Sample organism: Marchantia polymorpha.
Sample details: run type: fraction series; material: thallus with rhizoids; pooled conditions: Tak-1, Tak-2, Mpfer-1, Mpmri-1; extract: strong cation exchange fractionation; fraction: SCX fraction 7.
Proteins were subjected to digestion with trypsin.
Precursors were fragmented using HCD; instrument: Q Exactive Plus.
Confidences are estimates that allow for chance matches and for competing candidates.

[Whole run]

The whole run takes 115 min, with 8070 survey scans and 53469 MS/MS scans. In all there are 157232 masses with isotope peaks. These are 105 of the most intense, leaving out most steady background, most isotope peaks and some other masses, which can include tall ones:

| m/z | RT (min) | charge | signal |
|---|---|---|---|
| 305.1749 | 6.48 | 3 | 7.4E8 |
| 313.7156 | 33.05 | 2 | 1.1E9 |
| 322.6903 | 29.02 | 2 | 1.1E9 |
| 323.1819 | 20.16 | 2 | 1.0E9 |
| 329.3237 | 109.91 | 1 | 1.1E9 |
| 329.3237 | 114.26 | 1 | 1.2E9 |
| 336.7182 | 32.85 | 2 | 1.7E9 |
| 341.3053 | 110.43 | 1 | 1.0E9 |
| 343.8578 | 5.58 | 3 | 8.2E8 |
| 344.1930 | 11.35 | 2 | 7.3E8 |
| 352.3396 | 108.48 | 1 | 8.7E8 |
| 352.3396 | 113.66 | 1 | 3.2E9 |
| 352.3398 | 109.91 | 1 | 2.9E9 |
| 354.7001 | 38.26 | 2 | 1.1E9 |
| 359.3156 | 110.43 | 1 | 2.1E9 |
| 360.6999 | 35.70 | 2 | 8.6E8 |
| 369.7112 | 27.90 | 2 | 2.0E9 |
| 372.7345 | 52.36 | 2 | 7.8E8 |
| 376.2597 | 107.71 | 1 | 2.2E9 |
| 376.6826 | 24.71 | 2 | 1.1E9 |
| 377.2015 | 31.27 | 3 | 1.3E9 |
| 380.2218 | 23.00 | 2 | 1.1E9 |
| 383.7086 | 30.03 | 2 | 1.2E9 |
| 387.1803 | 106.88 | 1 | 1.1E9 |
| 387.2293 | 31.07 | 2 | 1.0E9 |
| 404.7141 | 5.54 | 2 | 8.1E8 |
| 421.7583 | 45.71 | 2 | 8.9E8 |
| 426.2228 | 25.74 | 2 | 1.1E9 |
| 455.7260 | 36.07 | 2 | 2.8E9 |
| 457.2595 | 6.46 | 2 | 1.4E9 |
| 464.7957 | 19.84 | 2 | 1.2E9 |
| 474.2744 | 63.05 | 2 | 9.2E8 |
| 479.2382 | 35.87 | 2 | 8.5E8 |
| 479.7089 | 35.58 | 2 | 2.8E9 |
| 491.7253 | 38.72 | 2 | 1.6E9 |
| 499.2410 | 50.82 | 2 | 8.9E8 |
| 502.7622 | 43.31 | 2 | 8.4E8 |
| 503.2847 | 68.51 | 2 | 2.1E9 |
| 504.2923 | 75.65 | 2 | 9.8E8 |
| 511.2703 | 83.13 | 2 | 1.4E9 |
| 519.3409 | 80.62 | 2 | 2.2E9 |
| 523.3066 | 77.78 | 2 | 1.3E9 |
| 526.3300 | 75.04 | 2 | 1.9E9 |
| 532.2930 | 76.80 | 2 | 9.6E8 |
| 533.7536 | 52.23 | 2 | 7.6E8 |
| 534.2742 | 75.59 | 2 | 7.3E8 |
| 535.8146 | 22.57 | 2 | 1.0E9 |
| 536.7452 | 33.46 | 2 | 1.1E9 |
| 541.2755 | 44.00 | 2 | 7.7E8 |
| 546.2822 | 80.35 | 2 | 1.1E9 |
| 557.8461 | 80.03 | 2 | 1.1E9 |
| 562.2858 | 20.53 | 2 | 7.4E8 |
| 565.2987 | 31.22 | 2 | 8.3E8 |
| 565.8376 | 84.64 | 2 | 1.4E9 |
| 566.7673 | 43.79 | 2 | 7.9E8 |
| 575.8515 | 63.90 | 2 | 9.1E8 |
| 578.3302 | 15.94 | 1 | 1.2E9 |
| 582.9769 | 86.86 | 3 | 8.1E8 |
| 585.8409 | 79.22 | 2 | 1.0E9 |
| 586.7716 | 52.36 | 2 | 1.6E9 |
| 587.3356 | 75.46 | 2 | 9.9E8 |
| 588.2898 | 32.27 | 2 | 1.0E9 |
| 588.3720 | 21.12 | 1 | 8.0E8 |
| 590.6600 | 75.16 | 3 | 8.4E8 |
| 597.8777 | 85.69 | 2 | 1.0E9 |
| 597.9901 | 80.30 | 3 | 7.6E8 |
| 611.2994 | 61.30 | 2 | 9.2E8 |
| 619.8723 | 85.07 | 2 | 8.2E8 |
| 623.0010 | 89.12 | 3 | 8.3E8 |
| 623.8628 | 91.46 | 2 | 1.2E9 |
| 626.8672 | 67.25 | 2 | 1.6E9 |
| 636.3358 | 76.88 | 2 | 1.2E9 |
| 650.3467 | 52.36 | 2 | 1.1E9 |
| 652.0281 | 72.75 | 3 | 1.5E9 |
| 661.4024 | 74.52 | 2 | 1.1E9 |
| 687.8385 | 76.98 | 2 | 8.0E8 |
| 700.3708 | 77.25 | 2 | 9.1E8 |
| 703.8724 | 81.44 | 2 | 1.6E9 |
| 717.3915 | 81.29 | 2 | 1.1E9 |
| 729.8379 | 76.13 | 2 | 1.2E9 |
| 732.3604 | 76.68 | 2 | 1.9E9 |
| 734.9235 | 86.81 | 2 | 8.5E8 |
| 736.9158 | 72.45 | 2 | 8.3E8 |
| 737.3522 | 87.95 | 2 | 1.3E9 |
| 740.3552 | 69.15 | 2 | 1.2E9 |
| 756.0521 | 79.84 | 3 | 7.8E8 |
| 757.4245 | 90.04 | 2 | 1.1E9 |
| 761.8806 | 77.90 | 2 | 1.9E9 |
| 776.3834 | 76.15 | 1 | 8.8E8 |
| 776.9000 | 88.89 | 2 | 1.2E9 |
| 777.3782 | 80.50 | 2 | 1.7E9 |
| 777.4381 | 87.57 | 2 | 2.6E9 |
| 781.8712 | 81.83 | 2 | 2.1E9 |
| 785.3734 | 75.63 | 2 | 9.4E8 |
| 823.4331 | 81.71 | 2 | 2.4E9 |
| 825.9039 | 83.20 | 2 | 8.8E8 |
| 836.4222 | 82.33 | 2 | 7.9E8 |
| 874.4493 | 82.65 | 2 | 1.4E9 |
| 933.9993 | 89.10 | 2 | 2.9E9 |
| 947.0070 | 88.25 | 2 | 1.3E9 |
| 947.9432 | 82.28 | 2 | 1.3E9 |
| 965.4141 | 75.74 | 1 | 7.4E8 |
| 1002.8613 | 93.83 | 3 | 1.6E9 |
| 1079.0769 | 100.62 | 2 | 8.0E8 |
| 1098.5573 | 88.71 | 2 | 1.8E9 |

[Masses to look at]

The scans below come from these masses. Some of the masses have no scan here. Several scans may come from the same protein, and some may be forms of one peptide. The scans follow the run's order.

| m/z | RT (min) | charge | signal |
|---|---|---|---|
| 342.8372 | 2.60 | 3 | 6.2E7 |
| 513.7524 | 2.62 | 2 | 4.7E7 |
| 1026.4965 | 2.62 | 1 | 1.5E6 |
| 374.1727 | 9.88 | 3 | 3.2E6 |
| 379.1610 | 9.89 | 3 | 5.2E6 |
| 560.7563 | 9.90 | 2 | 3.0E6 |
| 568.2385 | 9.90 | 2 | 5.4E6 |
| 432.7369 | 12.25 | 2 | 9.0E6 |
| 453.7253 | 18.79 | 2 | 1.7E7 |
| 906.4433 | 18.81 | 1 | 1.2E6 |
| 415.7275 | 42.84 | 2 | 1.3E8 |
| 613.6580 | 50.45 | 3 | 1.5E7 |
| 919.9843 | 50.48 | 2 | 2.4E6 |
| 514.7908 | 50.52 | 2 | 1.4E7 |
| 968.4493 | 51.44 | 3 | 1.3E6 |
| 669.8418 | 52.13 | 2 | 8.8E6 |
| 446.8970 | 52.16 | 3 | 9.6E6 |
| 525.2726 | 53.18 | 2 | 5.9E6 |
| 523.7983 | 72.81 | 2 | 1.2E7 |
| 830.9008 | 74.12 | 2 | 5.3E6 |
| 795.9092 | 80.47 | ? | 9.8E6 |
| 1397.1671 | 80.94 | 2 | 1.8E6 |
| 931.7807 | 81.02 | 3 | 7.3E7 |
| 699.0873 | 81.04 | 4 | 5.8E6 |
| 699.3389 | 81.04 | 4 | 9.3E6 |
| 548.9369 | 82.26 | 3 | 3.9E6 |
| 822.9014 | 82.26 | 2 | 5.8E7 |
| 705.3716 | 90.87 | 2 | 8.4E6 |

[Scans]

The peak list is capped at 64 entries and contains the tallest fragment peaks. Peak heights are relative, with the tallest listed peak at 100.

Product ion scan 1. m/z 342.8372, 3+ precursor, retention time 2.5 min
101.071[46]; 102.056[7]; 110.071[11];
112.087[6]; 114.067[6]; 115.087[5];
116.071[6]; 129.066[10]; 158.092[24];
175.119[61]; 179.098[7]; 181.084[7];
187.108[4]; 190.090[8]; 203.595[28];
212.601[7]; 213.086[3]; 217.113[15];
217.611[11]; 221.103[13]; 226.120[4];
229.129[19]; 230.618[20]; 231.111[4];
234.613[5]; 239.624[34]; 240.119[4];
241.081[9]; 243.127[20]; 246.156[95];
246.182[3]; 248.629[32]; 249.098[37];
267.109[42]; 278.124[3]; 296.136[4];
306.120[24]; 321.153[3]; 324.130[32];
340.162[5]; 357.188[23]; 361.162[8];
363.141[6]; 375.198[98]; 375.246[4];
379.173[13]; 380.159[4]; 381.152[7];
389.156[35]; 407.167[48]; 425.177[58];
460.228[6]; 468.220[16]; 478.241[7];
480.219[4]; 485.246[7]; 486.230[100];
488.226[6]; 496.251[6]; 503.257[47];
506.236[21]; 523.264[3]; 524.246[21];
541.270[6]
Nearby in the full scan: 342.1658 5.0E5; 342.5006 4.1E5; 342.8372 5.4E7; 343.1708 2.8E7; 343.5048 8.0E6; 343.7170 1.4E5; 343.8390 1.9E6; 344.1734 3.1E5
Assigned peaks:
* 101.071 = immonium Q
* 102.056 = a1
* 110.071 = immonium H
* 112.087 = immonium R-NH3
* 158.092 = y1-NH3
* 175.119 = y1
* 179.098 = y3-H2O²⁺
* 229.129 = y2-NH3
* 243.127 = y4-H2O²⁺
* 246.156 = y2
* 249.098 = b2-H2O
* 267.109 = b2
* 296.136 = a3
* 306.120 = b3-H2O
* 324.130 = b3
* 357.188 = y3-H2O
* 375.198 = y3
* 407.167 = b4-H2O
* 425.177 = b4
* 485.246 = y4-H2O
* 486.230 = y4-NH3
* 496.251 = a5
* 503.257 = y4
* 506.236 = b5-H2O
* 524.246 = b5
Putative peptide: EHGTVQEAR (firm)
Protein: RRM domain-containing protein (Mp_3g24820, A0AAF6B4H0)

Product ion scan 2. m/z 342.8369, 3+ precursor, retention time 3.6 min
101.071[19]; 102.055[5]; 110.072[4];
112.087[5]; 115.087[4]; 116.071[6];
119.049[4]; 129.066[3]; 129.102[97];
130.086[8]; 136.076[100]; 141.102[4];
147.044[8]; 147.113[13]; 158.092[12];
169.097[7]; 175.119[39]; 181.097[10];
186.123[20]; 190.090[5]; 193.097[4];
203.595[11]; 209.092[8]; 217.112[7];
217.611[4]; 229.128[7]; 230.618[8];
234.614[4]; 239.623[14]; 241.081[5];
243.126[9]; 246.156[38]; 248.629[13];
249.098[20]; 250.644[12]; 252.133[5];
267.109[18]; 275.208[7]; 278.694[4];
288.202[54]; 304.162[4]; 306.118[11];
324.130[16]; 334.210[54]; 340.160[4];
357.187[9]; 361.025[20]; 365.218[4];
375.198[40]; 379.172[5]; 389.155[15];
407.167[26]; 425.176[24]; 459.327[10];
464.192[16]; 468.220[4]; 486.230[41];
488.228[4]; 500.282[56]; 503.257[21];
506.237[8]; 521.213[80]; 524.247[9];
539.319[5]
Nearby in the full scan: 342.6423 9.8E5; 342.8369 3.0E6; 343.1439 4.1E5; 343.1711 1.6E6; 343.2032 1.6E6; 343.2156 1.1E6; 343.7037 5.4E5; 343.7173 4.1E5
The same precursor as scan 1. Recurring here: that scan's b2, b3, b4, b5, y1, y2, y3 and y4.
Assigned peaks:
* 101.071 = immonium Q
* 102.055 = a1
* 110.072 = immonium H
* 112.087 = immonium R-NH3
* 158.092 = y1-NH3
* 175.119 = y1
* 229.128 = y2-NH3
* 243.126 = y4-H2O²⁺
* 246.156 = y2
* 249.098 = b2-H2O
* 252.133 = y4²⁺
* 267.109 = b2
* 306.118 = b3-H2O
* 324.130 = b3
* 357.187 = y3-H2O
* 375.198 = y3
* 407.167 = b4-H2O
* 425.176 = b4
* 486.230 = y4-NH3
* 503.257 = y4
* 506.237 = b5-H2O
* 524.247 = b5
Putative peptide: EHGTVQEAR (firm)
Protein: RRM domain-containing protein (Mp_3g24820, A0AAF6B4H0)

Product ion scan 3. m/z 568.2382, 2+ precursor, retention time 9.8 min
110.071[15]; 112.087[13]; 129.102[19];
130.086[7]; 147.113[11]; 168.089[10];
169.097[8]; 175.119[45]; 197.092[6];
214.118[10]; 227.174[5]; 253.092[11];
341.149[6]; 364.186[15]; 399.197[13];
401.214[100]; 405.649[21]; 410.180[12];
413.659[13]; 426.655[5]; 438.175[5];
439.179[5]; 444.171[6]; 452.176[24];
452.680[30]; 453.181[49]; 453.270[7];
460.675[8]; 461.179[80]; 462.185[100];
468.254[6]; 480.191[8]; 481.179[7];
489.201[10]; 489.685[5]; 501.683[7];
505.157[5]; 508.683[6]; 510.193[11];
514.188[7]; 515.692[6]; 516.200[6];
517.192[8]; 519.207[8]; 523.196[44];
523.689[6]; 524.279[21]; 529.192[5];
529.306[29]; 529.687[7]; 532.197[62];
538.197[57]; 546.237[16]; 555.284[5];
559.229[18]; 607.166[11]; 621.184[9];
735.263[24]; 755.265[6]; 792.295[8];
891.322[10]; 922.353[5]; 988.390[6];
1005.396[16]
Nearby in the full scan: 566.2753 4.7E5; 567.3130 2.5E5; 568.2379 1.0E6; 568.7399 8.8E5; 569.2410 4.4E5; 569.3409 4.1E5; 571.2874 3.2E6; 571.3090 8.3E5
Assigned peaks: nothing assigned
Putative peptide: unidentified

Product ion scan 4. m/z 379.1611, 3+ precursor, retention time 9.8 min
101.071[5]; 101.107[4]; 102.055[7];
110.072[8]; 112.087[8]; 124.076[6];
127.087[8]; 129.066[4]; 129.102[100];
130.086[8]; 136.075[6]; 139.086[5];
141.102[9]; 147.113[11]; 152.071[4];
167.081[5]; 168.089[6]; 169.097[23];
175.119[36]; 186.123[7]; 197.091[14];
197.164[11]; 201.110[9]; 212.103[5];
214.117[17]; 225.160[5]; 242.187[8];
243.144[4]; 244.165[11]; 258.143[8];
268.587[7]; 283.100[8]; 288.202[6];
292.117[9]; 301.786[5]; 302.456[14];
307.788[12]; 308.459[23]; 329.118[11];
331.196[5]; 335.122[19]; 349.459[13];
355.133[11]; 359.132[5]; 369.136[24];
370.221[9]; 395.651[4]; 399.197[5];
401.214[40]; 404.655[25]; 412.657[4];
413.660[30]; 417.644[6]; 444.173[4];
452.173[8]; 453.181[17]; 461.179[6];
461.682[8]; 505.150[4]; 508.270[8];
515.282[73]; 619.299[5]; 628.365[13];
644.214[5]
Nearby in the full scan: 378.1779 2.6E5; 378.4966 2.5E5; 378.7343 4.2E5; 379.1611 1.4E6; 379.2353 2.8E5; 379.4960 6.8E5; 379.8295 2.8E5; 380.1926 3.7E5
Assigned peaks: nothing assigned
Putative peptide: unidentified

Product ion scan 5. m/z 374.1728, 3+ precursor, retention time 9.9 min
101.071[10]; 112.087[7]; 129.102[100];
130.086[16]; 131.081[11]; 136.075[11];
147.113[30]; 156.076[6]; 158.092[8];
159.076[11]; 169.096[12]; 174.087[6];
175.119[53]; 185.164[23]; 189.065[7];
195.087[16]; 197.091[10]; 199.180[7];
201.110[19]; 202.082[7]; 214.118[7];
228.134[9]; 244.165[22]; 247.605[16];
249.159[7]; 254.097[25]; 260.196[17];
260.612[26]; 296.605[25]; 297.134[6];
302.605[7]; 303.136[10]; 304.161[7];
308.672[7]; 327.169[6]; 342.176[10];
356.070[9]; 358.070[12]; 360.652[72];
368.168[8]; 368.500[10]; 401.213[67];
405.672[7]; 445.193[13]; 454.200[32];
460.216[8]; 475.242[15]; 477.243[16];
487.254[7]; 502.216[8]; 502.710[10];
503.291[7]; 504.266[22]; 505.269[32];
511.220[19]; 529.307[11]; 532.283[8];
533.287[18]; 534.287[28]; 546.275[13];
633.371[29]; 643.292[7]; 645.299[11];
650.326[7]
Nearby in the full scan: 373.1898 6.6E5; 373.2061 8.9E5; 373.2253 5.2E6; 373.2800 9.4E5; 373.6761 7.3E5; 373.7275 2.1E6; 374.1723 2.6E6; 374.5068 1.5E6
Assigned peaks:
* 112.087 = immonium R-NH3
* 158.092 = y1-NH3
* 175.119 = y1
* 197.091 = b2-NH3
* 201.110 = y3²⁺
* 214.118 = b2
* 303.136 = y8³⁺
* 304.161 = y2
* 360.652 = b7²⁺
* 368.168 = precursor-H2O³⁺
* 368.500 = precursor-NH3³⁺
* 401.213 = y3
* 405.672 = y7²⁺
* 445.193 = y8-H2O²⁺
* 454.200 = y8²⁺
* 502.216 = y9-H2O²⁺
* 502.710 = y9-NH3²⁺
* 511.220 = y9²⁺
* 529.307 = y4
Putative peptide: VNPAGDKPER plus a calcium ion in place of two protons (+37.947 Da), site not determined (good)
Protein: RRM domain-containing protein (Mp_3g24820, A0AAF6B4H0)

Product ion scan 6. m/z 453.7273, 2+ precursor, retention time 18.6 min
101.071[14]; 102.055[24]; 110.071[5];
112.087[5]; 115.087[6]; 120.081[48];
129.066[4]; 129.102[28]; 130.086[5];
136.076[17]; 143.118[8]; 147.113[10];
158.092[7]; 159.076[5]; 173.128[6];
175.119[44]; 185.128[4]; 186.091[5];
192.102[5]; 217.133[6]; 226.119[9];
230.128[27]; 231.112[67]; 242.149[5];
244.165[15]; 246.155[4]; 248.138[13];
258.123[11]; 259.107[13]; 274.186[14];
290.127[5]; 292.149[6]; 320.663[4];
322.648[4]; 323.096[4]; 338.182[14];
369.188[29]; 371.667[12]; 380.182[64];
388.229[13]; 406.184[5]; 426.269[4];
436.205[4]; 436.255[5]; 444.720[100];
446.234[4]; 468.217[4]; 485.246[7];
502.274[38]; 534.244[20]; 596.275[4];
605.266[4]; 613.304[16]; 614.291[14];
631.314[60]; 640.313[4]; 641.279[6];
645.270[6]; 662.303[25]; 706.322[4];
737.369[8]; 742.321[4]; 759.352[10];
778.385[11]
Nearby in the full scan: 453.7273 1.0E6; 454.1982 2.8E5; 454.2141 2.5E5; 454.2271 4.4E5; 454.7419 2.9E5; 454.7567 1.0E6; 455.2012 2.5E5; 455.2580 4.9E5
Assigned peaks:
* 101.071 = a1
* 102.055 = immonium E
* 112.087 = immonium R-NH3
* 120.081 = immonium F
* 158.092 = y1-NH3
* 175.119 = y1
* 248.138 = a2
* 258.123 = b2-H2O
* 259.107 = b2-NH3
* 274.186 = y2
* 388.229 = y3
* 444.720 = precursor-H2O²⁺
* 485.246 = y4-NH3
* 502.274 = y4
* 613.304 = y5-H2O
* 614.291 = y5-NH3
* 631.314 = y5
* 778.385 = y6
Putative peptide: QFENNVR (firm)
Protein: UBC core domain-containing protein (MARPO_0122s0005, A0A2R6W9P4)
Another precursor seems to contribute: FPQQC[Carbamidomethyl]AR, charge 2, m/z 453.72; its peaks: y2 246.155, y3 406.184, y4 534.244, y5 662.303, y6 759.352

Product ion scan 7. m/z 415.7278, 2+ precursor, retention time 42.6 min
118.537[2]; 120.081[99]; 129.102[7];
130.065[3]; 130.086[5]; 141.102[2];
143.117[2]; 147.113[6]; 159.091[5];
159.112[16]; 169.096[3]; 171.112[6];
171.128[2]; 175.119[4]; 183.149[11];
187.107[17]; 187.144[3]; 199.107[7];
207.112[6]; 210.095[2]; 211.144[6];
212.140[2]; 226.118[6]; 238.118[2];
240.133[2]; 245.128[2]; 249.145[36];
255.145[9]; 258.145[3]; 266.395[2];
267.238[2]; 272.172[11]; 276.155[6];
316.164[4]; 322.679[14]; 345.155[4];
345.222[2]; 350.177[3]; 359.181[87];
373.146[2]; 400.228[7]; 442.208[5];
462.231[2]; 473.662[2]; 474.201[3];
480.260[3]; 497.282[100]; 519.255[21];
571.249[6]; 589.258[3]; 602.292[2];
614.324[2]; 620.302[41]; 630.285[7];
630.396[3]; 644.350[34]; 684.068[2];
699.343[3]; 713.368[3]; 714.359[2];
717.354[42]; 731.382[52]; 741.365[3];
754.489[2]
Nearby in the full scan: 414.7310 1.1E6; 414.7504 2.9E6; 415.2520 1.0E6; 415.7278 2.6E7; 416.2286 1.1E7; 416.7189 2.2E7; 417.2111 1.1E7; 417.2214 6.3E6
Assigned peaks:
* 120.081 = immonium F
* 159.112 = a2
* 169.096 = b2-H2O
* 175.119 = y1
* 187.107 = b2
* 226.118 = int(PQ)
* 245.128 = int(FP)
* 249.145 = y4²⁺
* 255.145 = y2-NH3
* 272.172 = y2
* 316.164 = b3-H2O
* 322.679 = y5²⁺
* 400.228 = y3
* 480.260 = y4-NH3
* 497.282 = y4
* 644.350 = y5
* 713.368 = y6-H2O
* 714.359 = y6-NH3
* 731.382 = y6
Putative peptide: VSFPQPR (firm)
Protein: RRM domain-containing protein (Mp_3g24820, A0AAF6B4H0)

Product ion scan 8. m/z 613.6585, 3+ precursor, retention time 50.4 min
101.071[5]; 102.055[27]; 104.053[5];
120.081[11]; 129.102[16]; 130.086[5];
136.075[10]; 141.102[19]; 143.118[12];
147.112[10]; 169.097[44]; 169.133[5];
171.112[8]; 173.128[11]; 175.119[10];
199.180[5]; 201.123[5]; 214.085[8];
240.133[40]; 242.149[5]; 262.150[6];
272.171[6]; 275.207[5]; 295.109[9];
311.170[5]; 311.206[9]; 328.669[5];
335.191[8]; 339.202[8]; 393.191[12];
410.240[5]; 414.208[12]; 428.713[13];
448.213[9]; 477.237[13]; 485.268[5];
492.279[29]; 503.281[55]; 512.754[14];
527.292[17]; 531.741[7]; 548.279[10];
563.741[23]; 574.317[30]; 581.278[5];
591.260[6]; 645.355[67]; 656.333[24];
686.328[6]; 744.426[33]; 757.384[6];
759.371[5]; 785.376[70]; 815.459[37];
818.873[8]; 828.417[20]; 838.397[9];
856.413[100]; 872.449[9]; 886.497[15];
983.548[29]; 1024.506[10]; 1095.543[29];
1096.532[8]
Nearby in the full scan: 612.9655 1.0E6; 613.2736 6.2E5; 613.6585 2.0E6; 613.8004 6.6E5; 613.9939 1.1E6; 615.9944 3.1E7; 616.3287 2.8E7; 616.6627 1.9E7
Assigned peaks:
* 102.055 = immonium E
* 129.102 = y1-H2O
* 130.086 = y1-NH3
* 141.102 = int(AP-CO)
* 143.118 = int(AV-CO)
* 147.112 = y1
* 169.097 = int(AP)
* 171.112 = int(AV)
* 240.133 = int(APA)
* 242.149 = int(AAV)
* 311.170 = int(APAA)
* 328.669 = b6²⁺
* 335.191 = y3
* 339.202 = int(PAAV)
* 393.191 = b7²⁺
* 410.240 = int(PAAVA)
* 414.208 = b4
* 428.713 = b8²⁺
* 477.237 = b9²⁺
* 485.268 = y5-H2O
* 492.279 = y11²⁺
* 503.281 = y5
* 512.754 = b10²⁺
* 527.292 = b5
* 548.279 = b11²⁺
* 574.317 = y6
* 645.355 = y7
* 656.333 = b6
* 744.426 = y8
* 757.384 = a7
* 785.376 = b7
* 815.459 = y9
* 828.417 = a8
* 838.397 = b8-H2O
* 856.413 = b8
* 886.497 = y10
* 983.548 = y11
* 1024.506 = b10
* 1095.543 = b11
Putative peptide: RAADLEEAPAAVAAPASTK (firm)
Protein: RRM domain-containing protein (Mp_3g24820, A0AAF6B4H0)

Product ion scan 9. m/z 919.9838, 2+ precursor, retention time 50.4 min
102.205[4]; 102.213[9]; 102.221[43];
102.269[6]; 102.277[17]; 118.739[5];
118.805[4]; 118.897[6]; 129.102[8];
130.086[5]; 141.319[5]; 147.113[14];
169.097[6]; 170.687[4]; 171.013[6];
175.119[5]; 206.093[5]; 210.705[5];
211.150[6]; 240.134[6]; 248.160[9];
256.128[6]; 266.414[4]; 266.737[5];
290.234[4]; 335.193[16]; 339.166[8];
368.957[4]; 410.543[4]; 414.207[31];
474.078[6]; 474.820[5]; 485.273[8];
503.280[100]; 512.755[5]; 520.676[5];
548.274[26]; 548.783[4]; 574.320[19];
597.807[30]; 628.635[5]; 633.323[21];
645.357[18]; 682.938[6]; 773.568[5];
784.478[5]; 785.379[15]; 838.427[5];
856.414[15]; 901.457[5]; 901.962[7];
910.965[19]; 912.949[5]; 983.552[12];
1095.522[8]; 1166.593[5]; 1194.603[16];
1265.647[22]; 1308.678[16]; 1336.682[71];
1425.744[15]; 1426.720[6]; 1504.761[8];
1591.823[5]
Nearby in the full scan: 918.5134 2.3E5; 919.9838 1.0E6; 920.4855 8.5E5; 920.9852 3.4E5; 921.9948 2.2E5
Same neutral mass as scan 8, in a different charge state and at about the same time. Shared peaks include that scan's b11, b11²⁺, y1, y3, y5, y6, y7 and y11.
Assigned peaks:
* 129.102 = y1-H2O
* 130.086 = y1-NH3
* 147.113 = y1
* 169.097 = int(AP)
* 240.134 = int(APA)
* 248.160 = y2
* 256.128 = int(PAS)
* 335.193 = y3
* 414.207 = b4
* 485.273 = y5-H2O
* 503.280 = y5
* 512.755 = b10²⁺
* 548.274 = b11²⁺
* 574.320 = y6
* 597.807 = b12²⁺
* 633.323 = b13²⁺
* 645.357 = y7
* 785.379 = b7
* 838.427 = b18-NH3²⁺
* 856.414 = b8
* 910.965 = precursor-H2O²⁺
* 983.552 = y11
* 1095.522 = b11
* 1166.593 = y13-NH3
* 1194.603 = b12
* 1265.647 = b13
* 1308.678 = a14
* 1336.682 = b14
* 1425.744 = y15
* 1504.761 = b16
* 1591.823 = b17
Putative peptide: RAADLEEAPAAVAAPASTK (firm)
Protein: RRM domain-containing protein (Mp_3g24820, A0AAF6B4H0)

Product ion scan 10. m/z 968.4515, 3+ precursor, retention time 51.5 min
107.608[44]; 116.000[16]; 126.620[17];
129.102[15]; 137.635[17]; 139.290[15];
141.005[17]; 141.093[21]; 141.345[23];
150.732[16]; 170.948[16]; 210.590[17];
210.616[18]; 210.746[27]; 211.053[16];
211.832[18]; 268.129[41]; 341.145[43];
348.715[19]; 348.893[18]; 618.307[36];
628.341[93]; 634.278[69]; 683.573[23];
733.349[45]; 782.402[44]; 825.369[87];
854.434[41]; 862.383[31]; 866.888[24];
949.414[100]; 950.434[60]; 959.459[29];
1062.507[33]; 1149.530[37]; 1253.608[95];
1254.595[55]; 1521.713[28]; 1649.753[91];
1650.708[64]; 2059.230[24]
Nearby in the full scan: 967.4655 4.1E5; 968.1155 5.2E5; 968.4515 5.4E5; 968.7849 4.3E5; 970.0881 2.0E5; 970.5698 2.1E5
Assigned peaks:
* 341.145 = int(PEN)
* 618.307 = b12-H2O²⁺
* 628.341 = b6
* 634.278 = y5
* 733.349 = y6
* 825.369 = y15²⁺
* 854.434 = b8
* 862.383 = y7
* 866.888 = y16-H2O²⁺
* 949.414 = y8
* 1062.507 = y9
* 1149.530 = y10
* 1253.608 = b12
* 1649.753 = y15
Putative peptide: RTPATTPENPSTPSDSNSLSEVSNEER selected as M+1 (good)
Protein: BZIP domain-containing protein (Mp_1g12700, A0AAF6APG6)

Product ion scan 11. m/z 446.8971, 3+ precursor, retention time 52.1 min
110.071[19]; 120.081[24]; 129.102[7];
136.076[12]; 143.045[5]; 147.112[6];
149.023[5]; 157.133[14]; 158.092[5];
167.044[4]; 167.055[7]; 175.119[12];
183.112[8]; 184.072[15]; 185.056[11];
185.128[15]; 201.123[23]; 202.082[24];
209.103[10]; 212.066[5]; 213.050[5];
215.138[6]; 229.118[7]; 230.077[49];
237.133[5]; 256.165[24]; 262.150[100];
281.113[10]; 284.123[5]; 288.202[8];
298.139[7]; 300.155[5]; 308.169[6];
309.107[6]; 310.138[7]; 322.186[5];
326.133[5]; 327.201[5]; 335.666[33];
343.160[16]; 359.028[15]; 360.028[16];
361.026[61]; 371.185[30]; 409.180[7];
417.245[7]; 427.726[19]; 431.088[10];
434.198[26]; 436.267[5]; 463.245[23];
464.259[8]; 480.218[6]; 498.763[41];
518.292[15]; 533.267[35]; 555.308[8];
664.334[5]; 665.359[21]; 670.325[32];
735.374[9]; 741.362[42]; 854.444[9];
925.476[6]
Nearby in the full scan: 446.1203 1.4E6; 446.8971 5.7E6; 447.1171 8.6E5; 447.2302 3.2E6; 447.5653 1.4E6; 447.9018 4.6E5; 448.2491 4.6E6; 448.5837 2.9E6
Assigned peaks:
* 110.071 = immonium H
* 157.133 = int(IA-CO)
* 158.092 = y1-NH3
* 175.119 = y1
* 185.128 = int(IA)
* 201.123 = int(DI-CO)
* 202.082 = a2
* 209.103 = int(AH)
* 212.066 = b2-H2O
* 213.050 = b2-NH3
* 229.118 = int(DI)
* 230.077 = b2
* 237.133 = int(HV)
* 256.165 = int(IAA)
* 262.150 = y2
* 300.155 = int(DIA)
* 308.169 = int(AHV)
* 322.186 = int(IAH)
* 326.133 = b3-NH3
* 327.201 = int(AAIA)
* 335.666 = y6²⁺
* 343.160 = b3
* 371.185 = y7²⁺
* 409.180 = int(HVGD)
* 427.726 = y8²⁺
* 434.198 = y4
* 463.245 = y9²⁺
* 498.763 = y10²⁺
* 533.267 = y5
* 555.308 = y11²⁺
* 670.325 = y6
* 741.362 = y7
* 854.444 = y8
* 925.476 = y9
Putative peptide: NDIAAIAHVGDSR (firm)
Protein: protein-serine/threonine phosphatase (Mp_6g19810, A0AAF6BTY1)

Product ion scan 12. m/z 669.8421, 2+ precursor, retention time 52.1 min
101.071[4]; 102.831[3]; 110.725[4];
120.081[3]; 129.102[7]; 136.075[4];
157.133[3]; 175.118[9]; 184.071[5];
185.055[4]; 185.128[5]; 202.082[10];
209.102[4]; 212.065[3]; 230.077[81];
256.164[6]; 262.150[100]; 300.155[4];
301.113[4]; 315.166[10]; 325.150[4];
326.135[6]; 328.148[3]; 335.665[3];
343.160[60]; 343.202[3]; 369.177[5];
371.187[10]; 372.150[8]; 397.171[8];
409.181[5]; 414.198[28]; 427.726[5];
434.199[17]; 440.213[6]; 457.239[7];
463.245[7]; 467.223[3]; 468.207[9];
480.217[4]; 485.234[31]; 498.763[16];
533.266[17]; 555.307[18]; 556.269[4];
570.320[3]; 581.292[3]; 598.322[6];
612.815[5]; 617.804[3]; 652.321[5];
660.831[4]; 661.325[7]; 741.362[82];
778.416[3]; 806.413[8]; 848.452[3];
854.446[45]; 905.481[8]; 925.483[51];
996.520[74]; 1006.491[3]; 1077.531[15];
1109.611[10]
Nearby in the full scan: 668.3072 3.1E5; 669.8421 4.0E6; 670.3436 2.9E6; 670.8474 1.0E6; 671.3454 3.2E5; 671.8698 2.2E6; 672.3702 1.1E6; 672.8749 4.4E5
Same neutral mass as scan 11, at another charge and at about the same time. The peaks in common include that scan's y7, y7²⁺, y8, y8²⁺, y9, y9²⁺, y10²⁺ and y11²⁺.
Assigned peaks:
* 157.133 = int(IA-CO)
* 175.118 = y1
* 185.128 = int(IA)
* 202.082 = a2
* 209.102 = int(AH)
* 212.065 = b2-H2O
* 230.077 = b2
* 256.164 = int(IAA)
* 262.150 = y2
* 300.155 = int(DIA)
* 315.166 = a3
* 325.150 = b3-H2O
* 326.135 = b3-NH3
* 335.665 = y6²⁺
* 343.160 = b3
* 371.187 = y7²⁺
* 397.171 = b4-NH3
* 409.181 = int(HVGD)
* 414.198 = b4
* 427.726 = y8²⁺
* 434.199 = y4
* 457.239 = a5
* 463.245 = y9²⁺
* 467.223 = b5-H2O
* 468.207 = b5-NH3
* 485.234 = b5
* 498.763 = y10²⁺
* 533.266 = y5
* 555.307 = y11²⁺
* 570.320 = a6
* 581.292 = b6-NH3
* 598.322 = b6
* 612.815 = y12²⁺
* 660.831 = precursor-H2O²⁺
* 661.325 = precursor-NH3²⁺
* 741.362 = y7
* 778.416 = a8
* 806.413 = b8
* 854.446 = y8
* 905.481 = b9
* 925.483 = y9
* 996.520 = y10
* 1077.531 = b11
* 1109.611 = y11
Putative peptide: NDIAAIAHVGDSR (firm)
Protein: protein-serine/threonine phosphatase (Mp_6g19810, A0AAF6BTY1)

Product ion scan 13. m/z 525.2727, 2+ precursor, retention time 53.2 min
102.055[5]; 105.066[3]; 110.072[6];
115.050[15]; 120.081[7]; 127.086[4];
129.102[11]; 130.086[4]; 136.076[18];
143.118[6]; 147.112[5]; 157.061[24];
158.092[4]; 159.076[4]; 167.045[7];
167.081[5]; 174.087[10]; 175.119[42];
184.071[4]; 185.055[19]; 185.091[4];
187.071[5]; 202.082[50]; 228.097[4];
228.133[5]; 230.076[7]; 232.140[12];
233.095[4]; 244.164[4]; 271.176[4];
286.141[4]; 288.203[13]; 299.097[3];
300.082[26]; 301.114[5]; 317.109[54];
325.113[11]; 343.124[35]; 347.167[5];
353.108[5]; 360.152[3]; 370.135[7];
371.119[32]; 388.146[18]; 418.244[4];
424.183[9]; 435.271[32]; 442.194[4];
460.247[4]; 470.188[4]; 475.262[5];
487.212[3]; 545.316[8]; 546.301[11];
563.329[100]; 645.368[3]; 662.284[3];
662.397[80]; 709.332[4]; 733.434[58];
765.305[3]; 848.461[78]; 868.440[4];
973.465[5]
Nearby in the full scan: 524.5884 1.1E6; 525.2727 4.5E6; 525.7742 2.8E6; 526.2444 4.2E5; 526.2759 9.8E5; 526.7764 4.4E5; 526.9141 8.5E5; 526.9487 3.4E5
Assigned peaks:
* 120.081 = immonium F
* 158.092 = y1-NH3
* 159.076 = int(DA-CO)
* 174.087 = a2
* 175.119 = y1
* 184.071 = b2-H2O
* 185.055 = b2-NH3
* 187.071 = int(DA)
* 202.082 = b2
* 228.133 = int(VQ)
* 230.076 = int(ND)
* 271.176 = y2-NH3
* 286.141 = int(DAV)
* 288.203 = y2
* 299.097 = b3-H2O
* 300.082 = b3-NH3
* 301.114 = int(NDA)
* 317.109 = b3
* 360.152 = a4
* 370.135 = b4-H2O
* 371.119 = b4-NH3
* 388.146 = b4
* 418.244 = y3-NH3
* 435.271 = y3
* 470.188 = b5-NH3
* 487.212 = b5
* 545.316 = y4-H2O
* 546.301 = y4-NH3
* 563.329 = y4
* 645.368 = y5-NH3
* 662.397 = y5
* 733.434 = y6
* 848.461 = y7
Putative peptide: SNDAVQFIR (firm)
Protein: protein-serine/threonine phosphatase (Mp_6g19810, A0AAF6BTY1)

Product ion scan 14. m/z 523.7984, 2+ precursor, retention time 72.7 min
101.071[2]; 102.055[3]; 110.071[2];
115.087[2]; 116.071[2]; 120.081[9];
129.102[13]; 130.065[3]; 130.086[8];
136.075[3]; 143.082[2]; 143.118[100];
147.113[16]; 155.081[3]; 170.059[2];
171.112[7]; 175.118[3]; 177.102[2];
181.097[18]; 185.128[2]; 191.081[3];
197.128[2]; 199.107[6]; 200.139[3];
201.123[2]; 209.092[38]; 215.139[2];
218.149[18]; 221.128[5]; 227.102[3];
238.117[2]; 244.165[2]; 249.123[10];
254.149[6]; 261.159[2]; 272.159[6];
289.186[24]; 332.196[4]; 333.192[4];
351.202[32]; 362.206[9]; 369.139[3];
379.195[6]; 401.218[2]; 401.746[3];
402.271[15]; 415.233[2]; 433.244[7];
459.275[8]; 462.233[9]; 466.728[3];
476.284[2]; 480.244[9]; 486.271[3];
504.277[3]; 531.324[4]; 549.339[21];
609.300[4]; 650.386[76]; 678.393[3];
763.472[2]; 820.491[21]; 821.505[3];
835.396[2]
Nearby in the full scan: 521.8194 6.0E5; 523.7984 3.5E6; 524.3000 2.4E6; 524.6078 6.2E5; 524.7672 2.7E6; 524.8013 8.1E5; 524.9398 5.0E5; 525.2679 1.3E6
Assigned peaks:
* 102.055 = a1
* 115.087 = int(AA-CO)
* 120.081 = immonium F
* 129.102 = y1-H2O
* 130.086 = y1-NH3
* 143.082 = int(AA)
* 143.118 = int(GI-CO)
* 147.113 = y1
* 155.081 = int(PG)
* 171.112 = int(GI)
* 185.128 = int(LA)
* 197.128 = int(IT-H2O)
* 199.107 = a2
* 200.139 = y2-H2O
* 201.123 = y2-NH3
* 209.092 = b2-H2O
* 215.139 = int(IT)
* 218.149 = y2
* 221.128 = int(TF-CO)
* 227.102 = b2
* 249.123 = int(TF)
* 261.159 = int(FL)
* 272.159 = y3-NH3
* 289.186 = y3
* 332.196 = int(FLA)
* 362.206 = int(ITF)
* 379.195 = b4-H2O
* 401.746 = y8-H2O²⁺
* 402.271 = y4
* 433.244 = int(TFLA)
* 459.275 = y9²⁺
* 480.244 = b5-H2O
* 549.339 = y5
* 650.386 = y6
* 763.472 = y7
* 820.491 = y8
Putative peptide: EPGITFLAAK (firm)
Protein: Peptidase A1 domain-containing protein (AXG93_2255s1050, A0A176W896)

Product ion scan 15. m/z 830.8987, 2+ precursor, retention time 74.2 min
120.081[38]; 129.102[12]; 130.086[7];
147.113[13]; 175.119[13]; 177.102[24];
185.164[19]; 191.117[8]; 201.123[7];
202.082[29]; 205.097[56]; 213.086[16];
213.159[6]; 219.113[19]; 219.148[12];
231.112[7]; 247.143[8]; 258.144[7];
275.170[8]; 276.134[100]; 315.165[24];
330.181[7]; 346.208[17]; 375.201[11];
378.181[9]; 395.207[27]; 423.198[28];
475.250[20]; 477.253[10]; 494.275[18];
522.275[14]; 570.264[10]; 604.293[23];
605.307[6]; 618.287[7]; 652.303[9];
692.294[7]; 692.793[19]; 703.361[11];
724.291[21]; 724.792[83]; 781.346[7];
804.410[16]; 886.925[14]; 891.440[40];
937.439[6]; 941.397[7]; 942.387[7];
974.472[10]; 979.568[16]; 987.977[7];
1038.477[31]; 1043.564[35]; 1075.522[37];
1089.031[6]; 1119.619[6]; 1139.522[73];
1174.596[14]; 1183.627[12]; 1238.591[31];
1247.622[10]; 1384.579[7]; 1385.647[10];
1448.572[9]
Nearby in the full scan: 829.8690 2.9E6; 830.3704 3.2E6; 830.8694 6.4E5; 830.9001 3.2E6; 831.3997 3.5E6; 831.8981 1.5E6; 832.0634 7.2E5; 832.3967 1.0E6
Assigned peaks:
* 120.081 = immonium F
* 129.102 = y1-H2O
* 130.086 = y1-NH3
* 147.113 = y1
* 177.102 = a2
* 191.117 = int(FA-CO)
* 201.123 = int(VT)
* 205.097 = b2
* 219.113 = int(FA)
* 219.148 = int(FV-CO)
* 247.143 = int(FV)
* 258.144 = y2-NH3
* 275.170 = y2
* 276.134 = b3
* 346.208 = y3
* 395.207 = a4
* 423.198 = b4
* 475.250 = y4
* 494.275 = a5
* 522.275 = b5
* 570.264 = y10²⁺
* 604.293 = y5
* 605.307 = b6-H2O
* 703.361 = y6
* 804.410 = y7
* 891.440 = y8
* 974.472 = y9-CH4SO
* 1038.477 = y9
* 1075.522 = y10-CH4SO
* 1139.522 = y10
* 1174.596 = y11-CH4SO
* 1238.591 = y11
* 1385.647 = y12
Putative peptide: GFAFVTM[Oxidation]STVEEAQK (firm)
Protein: RRM domain-containing protein (Mp_3g24820, A0AAF6B4H0)

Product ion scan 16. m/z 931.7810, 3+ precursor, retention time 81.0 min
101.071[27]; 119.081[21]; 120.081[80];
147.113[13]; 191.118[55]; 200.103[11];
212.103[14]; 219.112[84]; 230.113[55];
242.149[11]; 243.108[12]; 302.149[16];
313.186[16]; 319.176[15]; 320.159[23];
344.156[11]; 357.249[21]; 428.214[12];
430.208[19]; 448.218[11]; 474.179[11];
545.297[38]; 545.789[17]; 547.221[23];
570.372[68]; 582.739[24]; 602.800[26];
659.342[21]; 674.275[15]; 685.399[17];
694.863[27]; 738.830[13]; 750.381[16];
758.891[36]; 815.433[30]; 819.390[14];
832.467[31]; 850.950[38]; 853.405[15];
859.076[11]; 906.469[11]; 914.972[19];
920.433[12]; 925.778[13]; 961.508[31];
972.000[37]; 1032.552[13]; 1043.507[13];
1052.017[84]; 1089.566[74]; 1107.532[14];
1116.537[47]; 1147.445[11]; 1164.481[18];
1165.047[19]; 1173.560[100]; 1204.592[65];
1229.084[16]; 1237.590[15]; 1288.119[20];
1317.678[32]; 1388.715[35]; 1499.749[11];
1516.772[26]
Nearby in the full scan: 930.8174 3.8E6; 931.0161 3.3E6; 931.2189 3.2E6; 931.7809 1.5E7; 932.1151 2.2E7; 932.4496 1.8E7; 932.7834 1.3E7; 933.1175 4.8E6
Assigned peaks:
* 101.071 = immonium Q
* 120.081 = immonium F
* 147.113 = y1
* 191.118 = a2
* 200.103 = int(QA)
* 212.103 = int(TQ-H2O)
* 219.112 = b2
* 230.113 = int(TQ)
* 242.149 = int(IQ)
* 243.108 = int(QN)
* 302.149 = b3-H2O
* 313.186 = int(QAI)
* 320.159 = b3
* 344.156 = int(TQN)
* 357.249 = y3
* 428.214 = int(QALD)
* 430.208 = b4-H2O
* 448.218 = b4
* 474.179 = int(C[Carbamidomethyl]NQA)
* 570.372 = y5
* 602.800 = y11²⁺
* 659.342 = y12²⁺
* 674.275 = b6-NH3
* 685.399 = y6
* 694.863 = y13²⁺
* 750.381 = y14-NH3²⁺
* 758.891 = y14²⁺
* 815.433 = y15²⁺
* 832.467 = y7
* 850.950 = y16²⁺
* 859.076 = y23³⁺
* 906.469 = y17-NH3²⁺
* 914.972 = y17²⁺
* 925.778 = precursor-H2O³⁺
* 961.508 = y8
* 972.000 = y18²⁺
* 1032.552 = y9
* 1043.507 = y19-NH3²⁺
* 1052.017 = y19²⁺
* 1089.566 = y10
* 1107.532 = y20-H2O²⁺
* 1116.537 = y20²⁺
* 1147.445 = b10-NH3
* 1164.481 = b10
* 1165.047 = y21-NH3²⁺
* 1173.560 = y21²⁺
* 1204.592 = y11
* 1229.084 = y22-NH3²⁺
* 1237.590 = y22²⁺
* 1288.119 = y23²⁺
* 1317.678 = y12
* 1388.715 = y13
* 1499.749 = y14-NH3
* 1516.772 = y14
Putative peptide: FATQNEC[Carbamidomethyl]NQAIQALDGAEFDGRPLK (firm)
Protein: RRM domain-containing protein (Mp_3g24820, A0AAF6B4H0)

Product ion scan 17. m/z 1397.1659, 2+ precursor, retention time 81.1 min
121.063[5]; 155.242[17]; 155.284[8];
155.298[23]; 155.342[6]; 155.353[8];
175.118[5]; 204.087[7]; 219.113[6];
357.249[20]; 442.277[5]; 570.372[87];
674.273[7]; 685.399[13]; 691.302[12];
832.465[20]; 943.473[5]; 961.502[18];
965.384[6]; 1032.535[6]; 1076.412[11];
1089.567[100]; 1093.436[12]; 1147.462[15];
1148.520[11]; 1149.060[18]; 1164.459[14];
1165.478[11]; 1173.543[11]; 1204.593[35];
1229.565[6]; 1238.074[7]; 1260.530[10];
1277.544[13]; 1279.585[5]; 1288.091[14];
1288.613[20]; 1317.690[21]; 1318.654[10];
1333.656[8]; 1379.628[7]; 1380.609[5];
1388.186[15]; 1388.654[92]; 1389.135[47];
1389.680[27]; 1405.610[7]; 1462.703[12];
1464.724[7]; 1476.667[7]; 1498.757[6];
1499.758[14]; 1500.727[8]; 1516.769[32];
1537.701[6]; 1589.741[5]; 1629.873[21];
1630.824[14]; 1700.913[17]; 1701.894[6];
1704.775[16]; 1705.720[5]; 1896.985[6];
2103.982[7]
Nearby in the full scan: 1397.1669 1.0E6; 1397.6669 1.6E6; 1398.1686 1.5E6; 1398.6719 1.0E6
Same neutral mass as scan 16, in a different charge state and at about the same time. The peaks in common include that scan's y8, y9, y10, y11, y12, y14, y21²⁺ and y23²⁺.
Assigned peaks:
* 219.113 = b2
* 357.249 = y3
* 570.372 = y5
* 674.273 = b6-NH3
* 685.399 = y6
* 691.302 = b6
* 832.465 = y7
* 961.502 = y8
* 965.384 = b8
* 1032.535 = y9
* 1076.412 = b9-NH3
* 1089.567 = y10
* 1093.436 = b9
* 1147.462 = b10-NH3
* 1164.459 = b10
* 1173.543 = y21²⁺
* 1204.593 = y11
* 1260.530 = b11-NH3
* 1277.544 = b11
* 1279.585 = y23-NH3²⁺
* 1288.091 = y23²⁺
* 1317.690 = y12
* 1388.186 = precursor-H2O²⁺
* 1388.654 = precursor-NH3²⁺
* 1405.610 = b12
* 1476.667 = b13
* 1498.757 = y14-H2O
* 1499.758 = y14-NH3
* 1516.769 = y14
* 1589.741 = b14
* 1629.873 = y15
* 1700.913 = y16
* 1704.775 = b15
Putative peptide: FATQNEC[Carbamidomethyl]NQAIQALDGAEFDGRPLK (firm)
Protein: RRM domain-containing protein (Mp_3g24820, A0AAF6B4H0)

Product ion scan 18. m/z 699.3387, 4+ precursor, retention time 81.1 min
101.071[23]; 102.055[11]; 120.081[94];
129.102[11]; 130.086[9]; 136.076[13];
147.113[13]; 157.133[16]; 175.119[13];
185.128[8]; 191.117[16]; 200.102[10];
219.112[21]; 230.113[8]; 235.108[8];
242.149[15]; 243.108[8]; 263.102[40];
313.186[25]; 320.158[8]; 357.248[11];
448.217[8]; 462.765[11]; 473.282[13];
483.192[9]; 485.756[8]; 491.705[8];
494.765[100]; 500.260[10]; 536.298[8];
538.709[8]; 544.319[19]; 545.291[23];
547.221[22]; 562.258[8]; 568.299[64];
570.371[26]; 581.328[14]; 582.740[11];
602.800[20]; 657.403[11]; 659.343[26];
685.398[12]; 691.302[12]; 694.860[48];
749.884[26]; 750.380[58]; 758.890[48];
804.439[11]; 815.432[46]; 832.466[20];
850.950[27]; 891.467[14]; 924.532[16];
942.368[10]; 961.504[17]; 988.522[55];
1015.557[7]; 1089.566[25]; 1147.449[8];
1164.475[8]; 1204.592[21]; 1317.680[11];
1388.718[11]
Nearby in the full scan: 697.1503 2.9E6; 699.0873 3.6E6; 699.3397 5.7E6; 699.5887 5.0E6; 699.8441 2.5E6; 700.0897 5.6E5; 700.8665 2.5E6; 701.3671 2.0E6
Assigned peaks:
* 101.071 = immonium Q
* 102.055 = immonium E
* 120.081 = immonium F
* 129.102 = y1-H2O
* 130.086 = y1-NH3
* 147.113 = y1
* 157.133 = int(AI-CO)
* 185.128 = int(AI)
* 191.117 = a2
* 200.102 = int(QA)
* 219.112 = b2
* 230.113 = int(TQ)
* 235.108 = int(FD-CO)
* 242.149 = int(IQ)
* 243.108 = int(QN)
* 263.102 = int(FD)
* 313.186 = int(QAI)
* 320.158 = b3
* 357.248 = y3
* 448.217 = b4
* 545.291 = y10²⁺
* 562.258 = b5
* 570.371 = y5
* 602.800 = y11²⁺
* 659.343 = y12²⁺
* 685.398 = y6
* 691.302 = b6
* 694.860 = y13²⁺
* 749.884 = y14-H2O²⁺
* 750.380 = y14-NH3²⁺
* 758.890 = y14²⁺
* 815.432 = y15²⁺
* 832.466 = y7
* 850.950 = y16²⁺
* 961.504 = y8
* 1089.566 = y10
* 1147.449 = b10-NH3
* 1164.475 = b10
* 1204.592 = y11
* 1317.680 = y12
* 1388.718 = y13
Putative peptide: FATQNEC[Carbamidomethyl]NQAIQALDGAEFDGRPLK selected as M+1 (firm)
Protein: RRM domain-containing protein (Mp_3g24820, A0AAF6B4H0)

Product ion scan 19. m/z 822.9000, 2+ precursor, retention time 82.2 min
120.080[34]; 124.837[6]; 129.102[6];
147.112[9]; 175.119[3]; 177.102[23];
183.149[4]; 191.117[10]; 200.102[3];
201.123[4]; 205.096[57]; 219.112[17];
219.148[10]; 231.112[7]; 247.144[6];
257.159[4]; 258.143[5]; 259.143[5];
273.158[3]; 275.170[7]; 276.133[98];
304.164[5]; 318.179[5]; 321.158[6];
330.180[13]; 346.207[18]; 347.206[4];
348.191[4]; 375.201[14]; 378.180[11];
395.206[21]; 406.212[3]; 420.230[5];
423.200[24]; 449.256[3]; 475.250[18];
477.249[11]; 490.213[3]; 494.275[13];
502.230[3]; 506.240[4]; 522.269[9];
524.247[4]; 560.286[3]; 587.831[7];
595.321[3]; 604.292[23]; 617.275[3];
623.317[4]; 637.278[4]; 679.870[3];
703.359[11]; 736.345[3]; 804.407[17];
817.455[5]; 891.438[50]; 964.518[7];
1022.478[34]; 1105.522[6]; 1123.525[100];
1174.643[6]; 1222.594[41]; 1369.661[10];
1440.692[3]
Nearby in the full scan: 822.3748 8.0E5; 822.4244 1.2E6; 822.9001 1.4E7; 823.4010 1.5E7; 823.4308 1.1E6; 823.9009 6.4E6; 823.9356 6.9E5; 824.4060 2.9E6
Relative to scan 15, this peptide measures about 16.00 Da lighter. Recurring here: that scan's y1, y2, y3, y4, y5, y6, y7 and y8. Shifted by that mass: scan 15's y9 to 1022.478, y10 to 1123.525, y11 to 1222.594, y12 to 1369.661.
Assigned peaks:
* 120.080 = immonium F
* 129.102 = y1-H2O
* 147.112 = y1
* 177.102 = a2
* 191.117 = int(FA-CO)
* 200.102 = int(AQ)
* 201.123 = int(VT)
* 205.096 = b2
* 219.112 = int(FA)
* 219.148 = int(FV-CO)
* 247.144 = int(FV)
* 257.159 = y2-H2O
* 258.143 = y2-NH3
* 275.170 = y2
* 276.133 = b3
* 318.179 = int(AFV)
* 330.180 = int(FVT-H2O)
* 346.207 = y3
* 348.191 = int(FVT)
* 395.206 = a4
* 423.200 = b4
* 475.250 = y4
* 494.275 = a5
* 522.269 = b5
* 595.321 = a6
* 604.292 = y5
* 623.317 = b6
* 703.359 = y6
* 736.345 = b7-H2O
* 804.407 = y7
* 891.438 = y8
* 1022.478 = y9
* 1105.522 = y10-H2O
* 1123.525 = y10
* 1222.594 = y11
* 1369.661 = y12
* 1440.692 = y13
Putative peptide: GFAFVTMSTVEEAQK (firm)
Protein: RRM domain-containing protein (Mp_3g24820, A0AAF6B4H0)

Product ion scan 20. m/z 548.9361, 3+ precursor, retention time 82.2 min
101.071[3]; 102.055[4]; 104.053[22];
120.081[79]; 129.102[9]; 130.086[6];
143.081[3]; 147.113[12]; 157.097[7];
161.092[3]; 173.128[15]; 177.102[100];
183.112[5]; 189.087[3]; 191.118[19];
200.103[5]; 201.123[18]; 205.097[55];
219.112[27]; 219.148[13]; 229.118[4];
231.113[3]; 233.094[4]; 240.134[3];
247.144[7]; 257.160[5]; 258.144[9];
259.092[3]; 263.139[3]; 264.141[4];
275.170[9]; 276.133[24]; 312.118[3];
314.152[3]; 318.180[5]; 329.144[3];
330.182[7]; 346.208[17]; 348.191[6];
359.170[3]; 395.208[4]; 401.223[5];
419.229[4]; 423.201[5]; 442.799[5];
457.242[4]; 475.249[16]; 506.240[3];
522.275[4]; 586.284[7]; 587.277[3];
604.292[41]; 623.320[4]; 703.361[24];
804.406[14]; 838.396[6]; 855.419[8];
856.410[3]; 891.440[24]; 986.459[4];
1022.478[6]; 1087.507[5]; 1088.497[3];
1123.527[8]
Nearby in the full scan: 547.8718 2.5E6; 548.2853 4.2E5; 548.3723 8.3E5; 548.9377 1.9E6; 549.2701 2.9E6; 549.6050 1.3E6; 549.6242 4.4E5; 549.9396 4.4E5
Same neutral mass as scan 19, in a different charge state and at about the same time. Shared peaks include scan 19's y3, y4, y5, y6, y7, y8, y9 and y10.
Assigned peaks:
* 101.071 = immonium Q
* 102.055 = immonium E
* 104.053 = immonium M
* 120.081 = immonium F
* 129.102 = y1-H2O
* 130.086 = y1-NH3
* 147.113 = y1
* 161.092 = int(ST-CO)
* 173.128 = int(VT-CO)
* 177.102 = a2
* 183.112 = int(VT-H2O)
* 189.087 = int(ST)
* 191.118 = int(FA-CO)
* 200.103 = int(AQ)
* 201.123 = int(VT)
* 205.097 = b2
* 219.112 = int(FA)
* 219.148 = int(FV-CO)
* 229.118 = int(VE)
* 233.094 = int(TM)
* 247.144 = int(FV)
* 257.160 = y2-H2O
* 258.144 = y2-NH3
* 259.092 = int(EE)
* 275.170 = y2
* 276.133 = b3
* 318.180 = int(AFV)
* 329.144 = int(EAQ)
* 330.182 = int(FVT-H2O)
* 346.208 = y3
* 348.191 = int(FVT)
* 395.208 = a4
* 419.229 = int(AFVT)
* 423.201 = b4
* 457.242 = y4-H2O
* 475.249 = y4
* 522.275 = b5
* 586.284 = y5-H2O
* 604.292 = y5
* 623.320 = b6
* 703.361 = y6
* 804.406 = y7
* 891.440 = y8
* 1022.478 = y9
* 1123.527 = y10
Putative peptide: GFAFVTMSTVEEAQK (firm)
Protein: RRM domain-containing protein (Mp_3g24820, A0AAF6B4H0)

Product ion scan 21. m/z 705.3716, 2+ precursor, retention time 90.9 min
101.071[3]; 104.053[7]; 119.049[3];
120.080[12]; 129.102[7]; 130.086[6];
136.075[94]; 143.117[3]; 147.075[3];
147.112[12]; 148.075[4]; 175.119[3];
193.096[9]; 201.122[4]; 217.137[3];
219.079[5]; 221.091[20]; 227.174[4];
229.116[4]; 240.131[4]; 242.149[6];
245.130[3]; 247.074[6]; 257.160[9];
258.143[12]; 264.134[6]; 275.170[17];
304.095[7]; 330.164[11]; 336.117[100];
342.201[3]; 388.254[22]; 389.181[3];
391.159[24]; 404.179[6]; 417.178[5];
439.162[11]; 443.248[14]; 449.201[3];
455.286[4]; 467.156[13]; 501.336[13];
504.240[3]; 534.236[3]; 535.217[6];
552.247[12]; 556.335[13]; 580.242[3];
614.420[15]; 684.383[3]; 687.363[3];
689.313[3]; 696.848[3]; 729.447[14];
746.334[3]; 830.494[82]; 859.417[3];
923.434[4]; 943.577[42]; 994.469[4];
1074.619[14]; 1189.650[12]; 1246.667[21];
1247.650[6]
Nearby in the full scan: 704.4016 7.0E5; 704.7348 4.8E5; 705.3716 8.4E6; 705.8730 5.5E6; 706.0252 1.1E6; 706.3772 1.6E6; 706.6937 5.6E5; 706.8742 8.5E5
Assigned peaks:
* 101.071 = immonium Q
* 104.053 = immonium M
* 129.102 = y1-H2O
* 130.086 = y1-NH3
* 136.075 = immonium Y
* 147.112 = y1
* 193.096 = a2
* 201.122 = int(DL-CO)
* 217.137 = int(MI-CO)
* 219.079 = int(DM-CO)
* 221.091 = b2
* 227.174 = int(LL)
* 229.116 = int(DL)
* 242.149 = int(LQ)
* 245.130 = int(MI)
* 247.074 = int(DM)
* 257.160 = y2-H2O
* 258.143 = y2-NH3
* 275.170 = y2
* 304.095 = int(GDM)
* 330.164 = int(ITD)
* 336.117 = b3
* 342.201 = int(DLL)
* 388.254 = y3
* 417.178 = int(GDMI)
* 439.162 = a4
* 443.248 = int(ITDL)
* 455.286 = int(DLLL)
* 467.156 = b4
* 501.336 = y4
* 552.247 = a5
* 580.242 = b5
* 614.420 = y5
* 696.848 = precursor-NH3²⁺
* 729.447 = y6
* 830.494 = y7
* 943.577 = y8
* 1074.619 = y9
* 1189.650 = y10
* 1246.667 = y11
Putative peptide: YGDMITDLLLQK (firm)
Protein: Peptidase A1 domain-containing protein (AXG93_2255s1050, A0A176W896)

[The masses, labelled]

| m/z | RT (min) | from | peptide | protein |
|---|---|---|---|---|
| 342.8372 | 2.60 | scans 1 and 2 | EHGTVQEAR | RRM domain-containing protein (A0AAF6B4H0) |
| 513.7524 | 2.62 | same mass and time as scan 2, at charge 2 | EHGTVQEAR | RRM domain-containing protein (A0AAF6B4H0) |
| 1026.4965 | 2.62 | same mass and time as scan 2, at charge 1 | EHGTVQEAR | RRM domain-containing protein (A0AAF6B4H0) |
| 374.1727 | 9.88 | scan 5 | VNPAGDKPER and a calcium ion in place of two protons (+37.947 Da), position not fixed by the fragments | RRM domain-containing protein (A0AAF6B4H0) |
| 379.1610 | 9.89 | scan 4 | unlabelled | - |
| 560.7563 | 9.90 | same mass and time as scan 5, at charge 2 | VNPAGDKPER with a calcium ion in place of two protons (+37.947 Da) (unlocalised) | RRM domain-containing protein (A0AAF6B4H0) |
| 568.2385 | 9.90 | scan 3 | unlabelled | - |
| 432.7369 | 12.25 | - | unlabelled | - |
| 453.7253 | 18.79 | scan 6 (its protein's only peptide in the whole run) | QFENNVR | UBC core domain-containing protein (A0A2R6W9P4) (rests on one peptide) |
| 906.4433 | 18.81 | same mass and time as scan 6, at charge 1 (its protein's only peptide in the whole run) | QFENNVR | UBC core domain-containing protein (A0A2R6W9P4) (rests on one peptide) |
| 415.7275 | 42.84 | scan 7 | VSFPQPR | RRM domain-containing protein (A0AAF6B4H0) |
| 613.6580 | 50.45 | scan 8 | RAADLEEAPAAVAAPASTK | RRM domain-containing protein (A0AAF6B4H0) |
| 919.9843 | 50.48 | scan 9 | RAADLEEAPAAVAAPASTK | RRM domain-containing protein (A0AAF6B4H0) |
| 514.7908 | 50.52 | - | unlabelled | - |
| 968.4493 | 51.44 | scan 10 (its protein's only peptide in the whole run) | RTPATTPENPSTPSDSNSLSEVSNEER selected as M+1 | BZIP domain-containing protein (A0AAF6APG6) (rests on one peptide) |
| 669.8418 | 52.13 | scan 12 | NDIAAIAHVGDSR | protein-serine/threonine phosphatase (A0AAF6BTY1) |
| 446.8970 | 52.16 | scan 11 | NDIAAIAHVGDSR | protein-serine/threonine phosphatase (A0AAF6BTY1) |
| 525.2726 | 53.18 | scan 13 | SNDAVQFIR | protein-serine/threonine phosphatase (A0AAF6BTY1) |
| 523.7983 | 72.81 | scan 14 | EPGITFLAAK | Peptidase A1 domain-containing protein (A0A176W896) |
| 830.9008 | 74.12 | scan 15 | GFAFVTM[Oxidation]STVEEAQK | RRM domain-containing protein (A0AAF6B4H0) |
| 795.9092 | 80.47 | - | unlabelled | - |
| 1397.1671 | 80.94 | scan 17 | FATQNEC[Carbamidomethyl]NQAIQALDGAEFDGRPLK | RRM domain-containing protein (A0AAF6B4H0) |
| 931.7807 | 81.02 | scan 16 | FATQNEC[Carbamidomethyl]NQAIQALDGAEFDGRPLK | RRM domain-containing protein (A0AAF6B4H0) |
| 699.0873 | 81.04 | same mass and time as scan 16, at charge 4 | FATQNEC[Carbamidomethyl]NQAIQALDGAEFDGRPLK | RRM domain-containing protein (A0AAF6B4H0) |
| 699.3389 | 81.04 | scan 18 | FATQNEC[Carbamidomethyl]NQAIQALDGAEFDGRPLK selected as M+1 | RRM domain-containing protein (A0AAF6B4H0) |
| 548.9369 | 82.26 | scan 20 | GFAFVTMSTVEEAQK | RRM domain-containing protein (A0AAF6B4H0) |
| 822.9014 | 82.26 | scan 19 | GFAFVTMSTVEEAQK | RRM domain-containing protein (A0AAF6B4H0) |
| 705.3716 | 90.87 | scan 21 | YGDMITDLLLQK | Peptidase A1 domain-containing protein (A0A176W896) |

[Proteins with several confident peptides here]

- Scans 1, 2, 5, 7, 8, 9, 15, 16, 17, 18, 19 and 20: 6 peptides of RRM domain-containing protein (Mp_3g24820, A0AAF6B4H0). These scans cover residues 68-86, 127-141, 158-164, 219-227 and 245-279 of its 285 residues.
- Scans 11, 12 and 13: 2 peptides of protein-serine/threonine phosphatase (Mp_6g19810, A0AAF6BTY1). These scans cover residues 234-246 and 368-376 of its 428 residues.
- Scans 14 and 21: 2 peptides of Peptidase A1 domain-containing protein (AXG93_2255s1050, A0A176W896). These scans cover residues 219-228 and 367-378 of its 548 residues.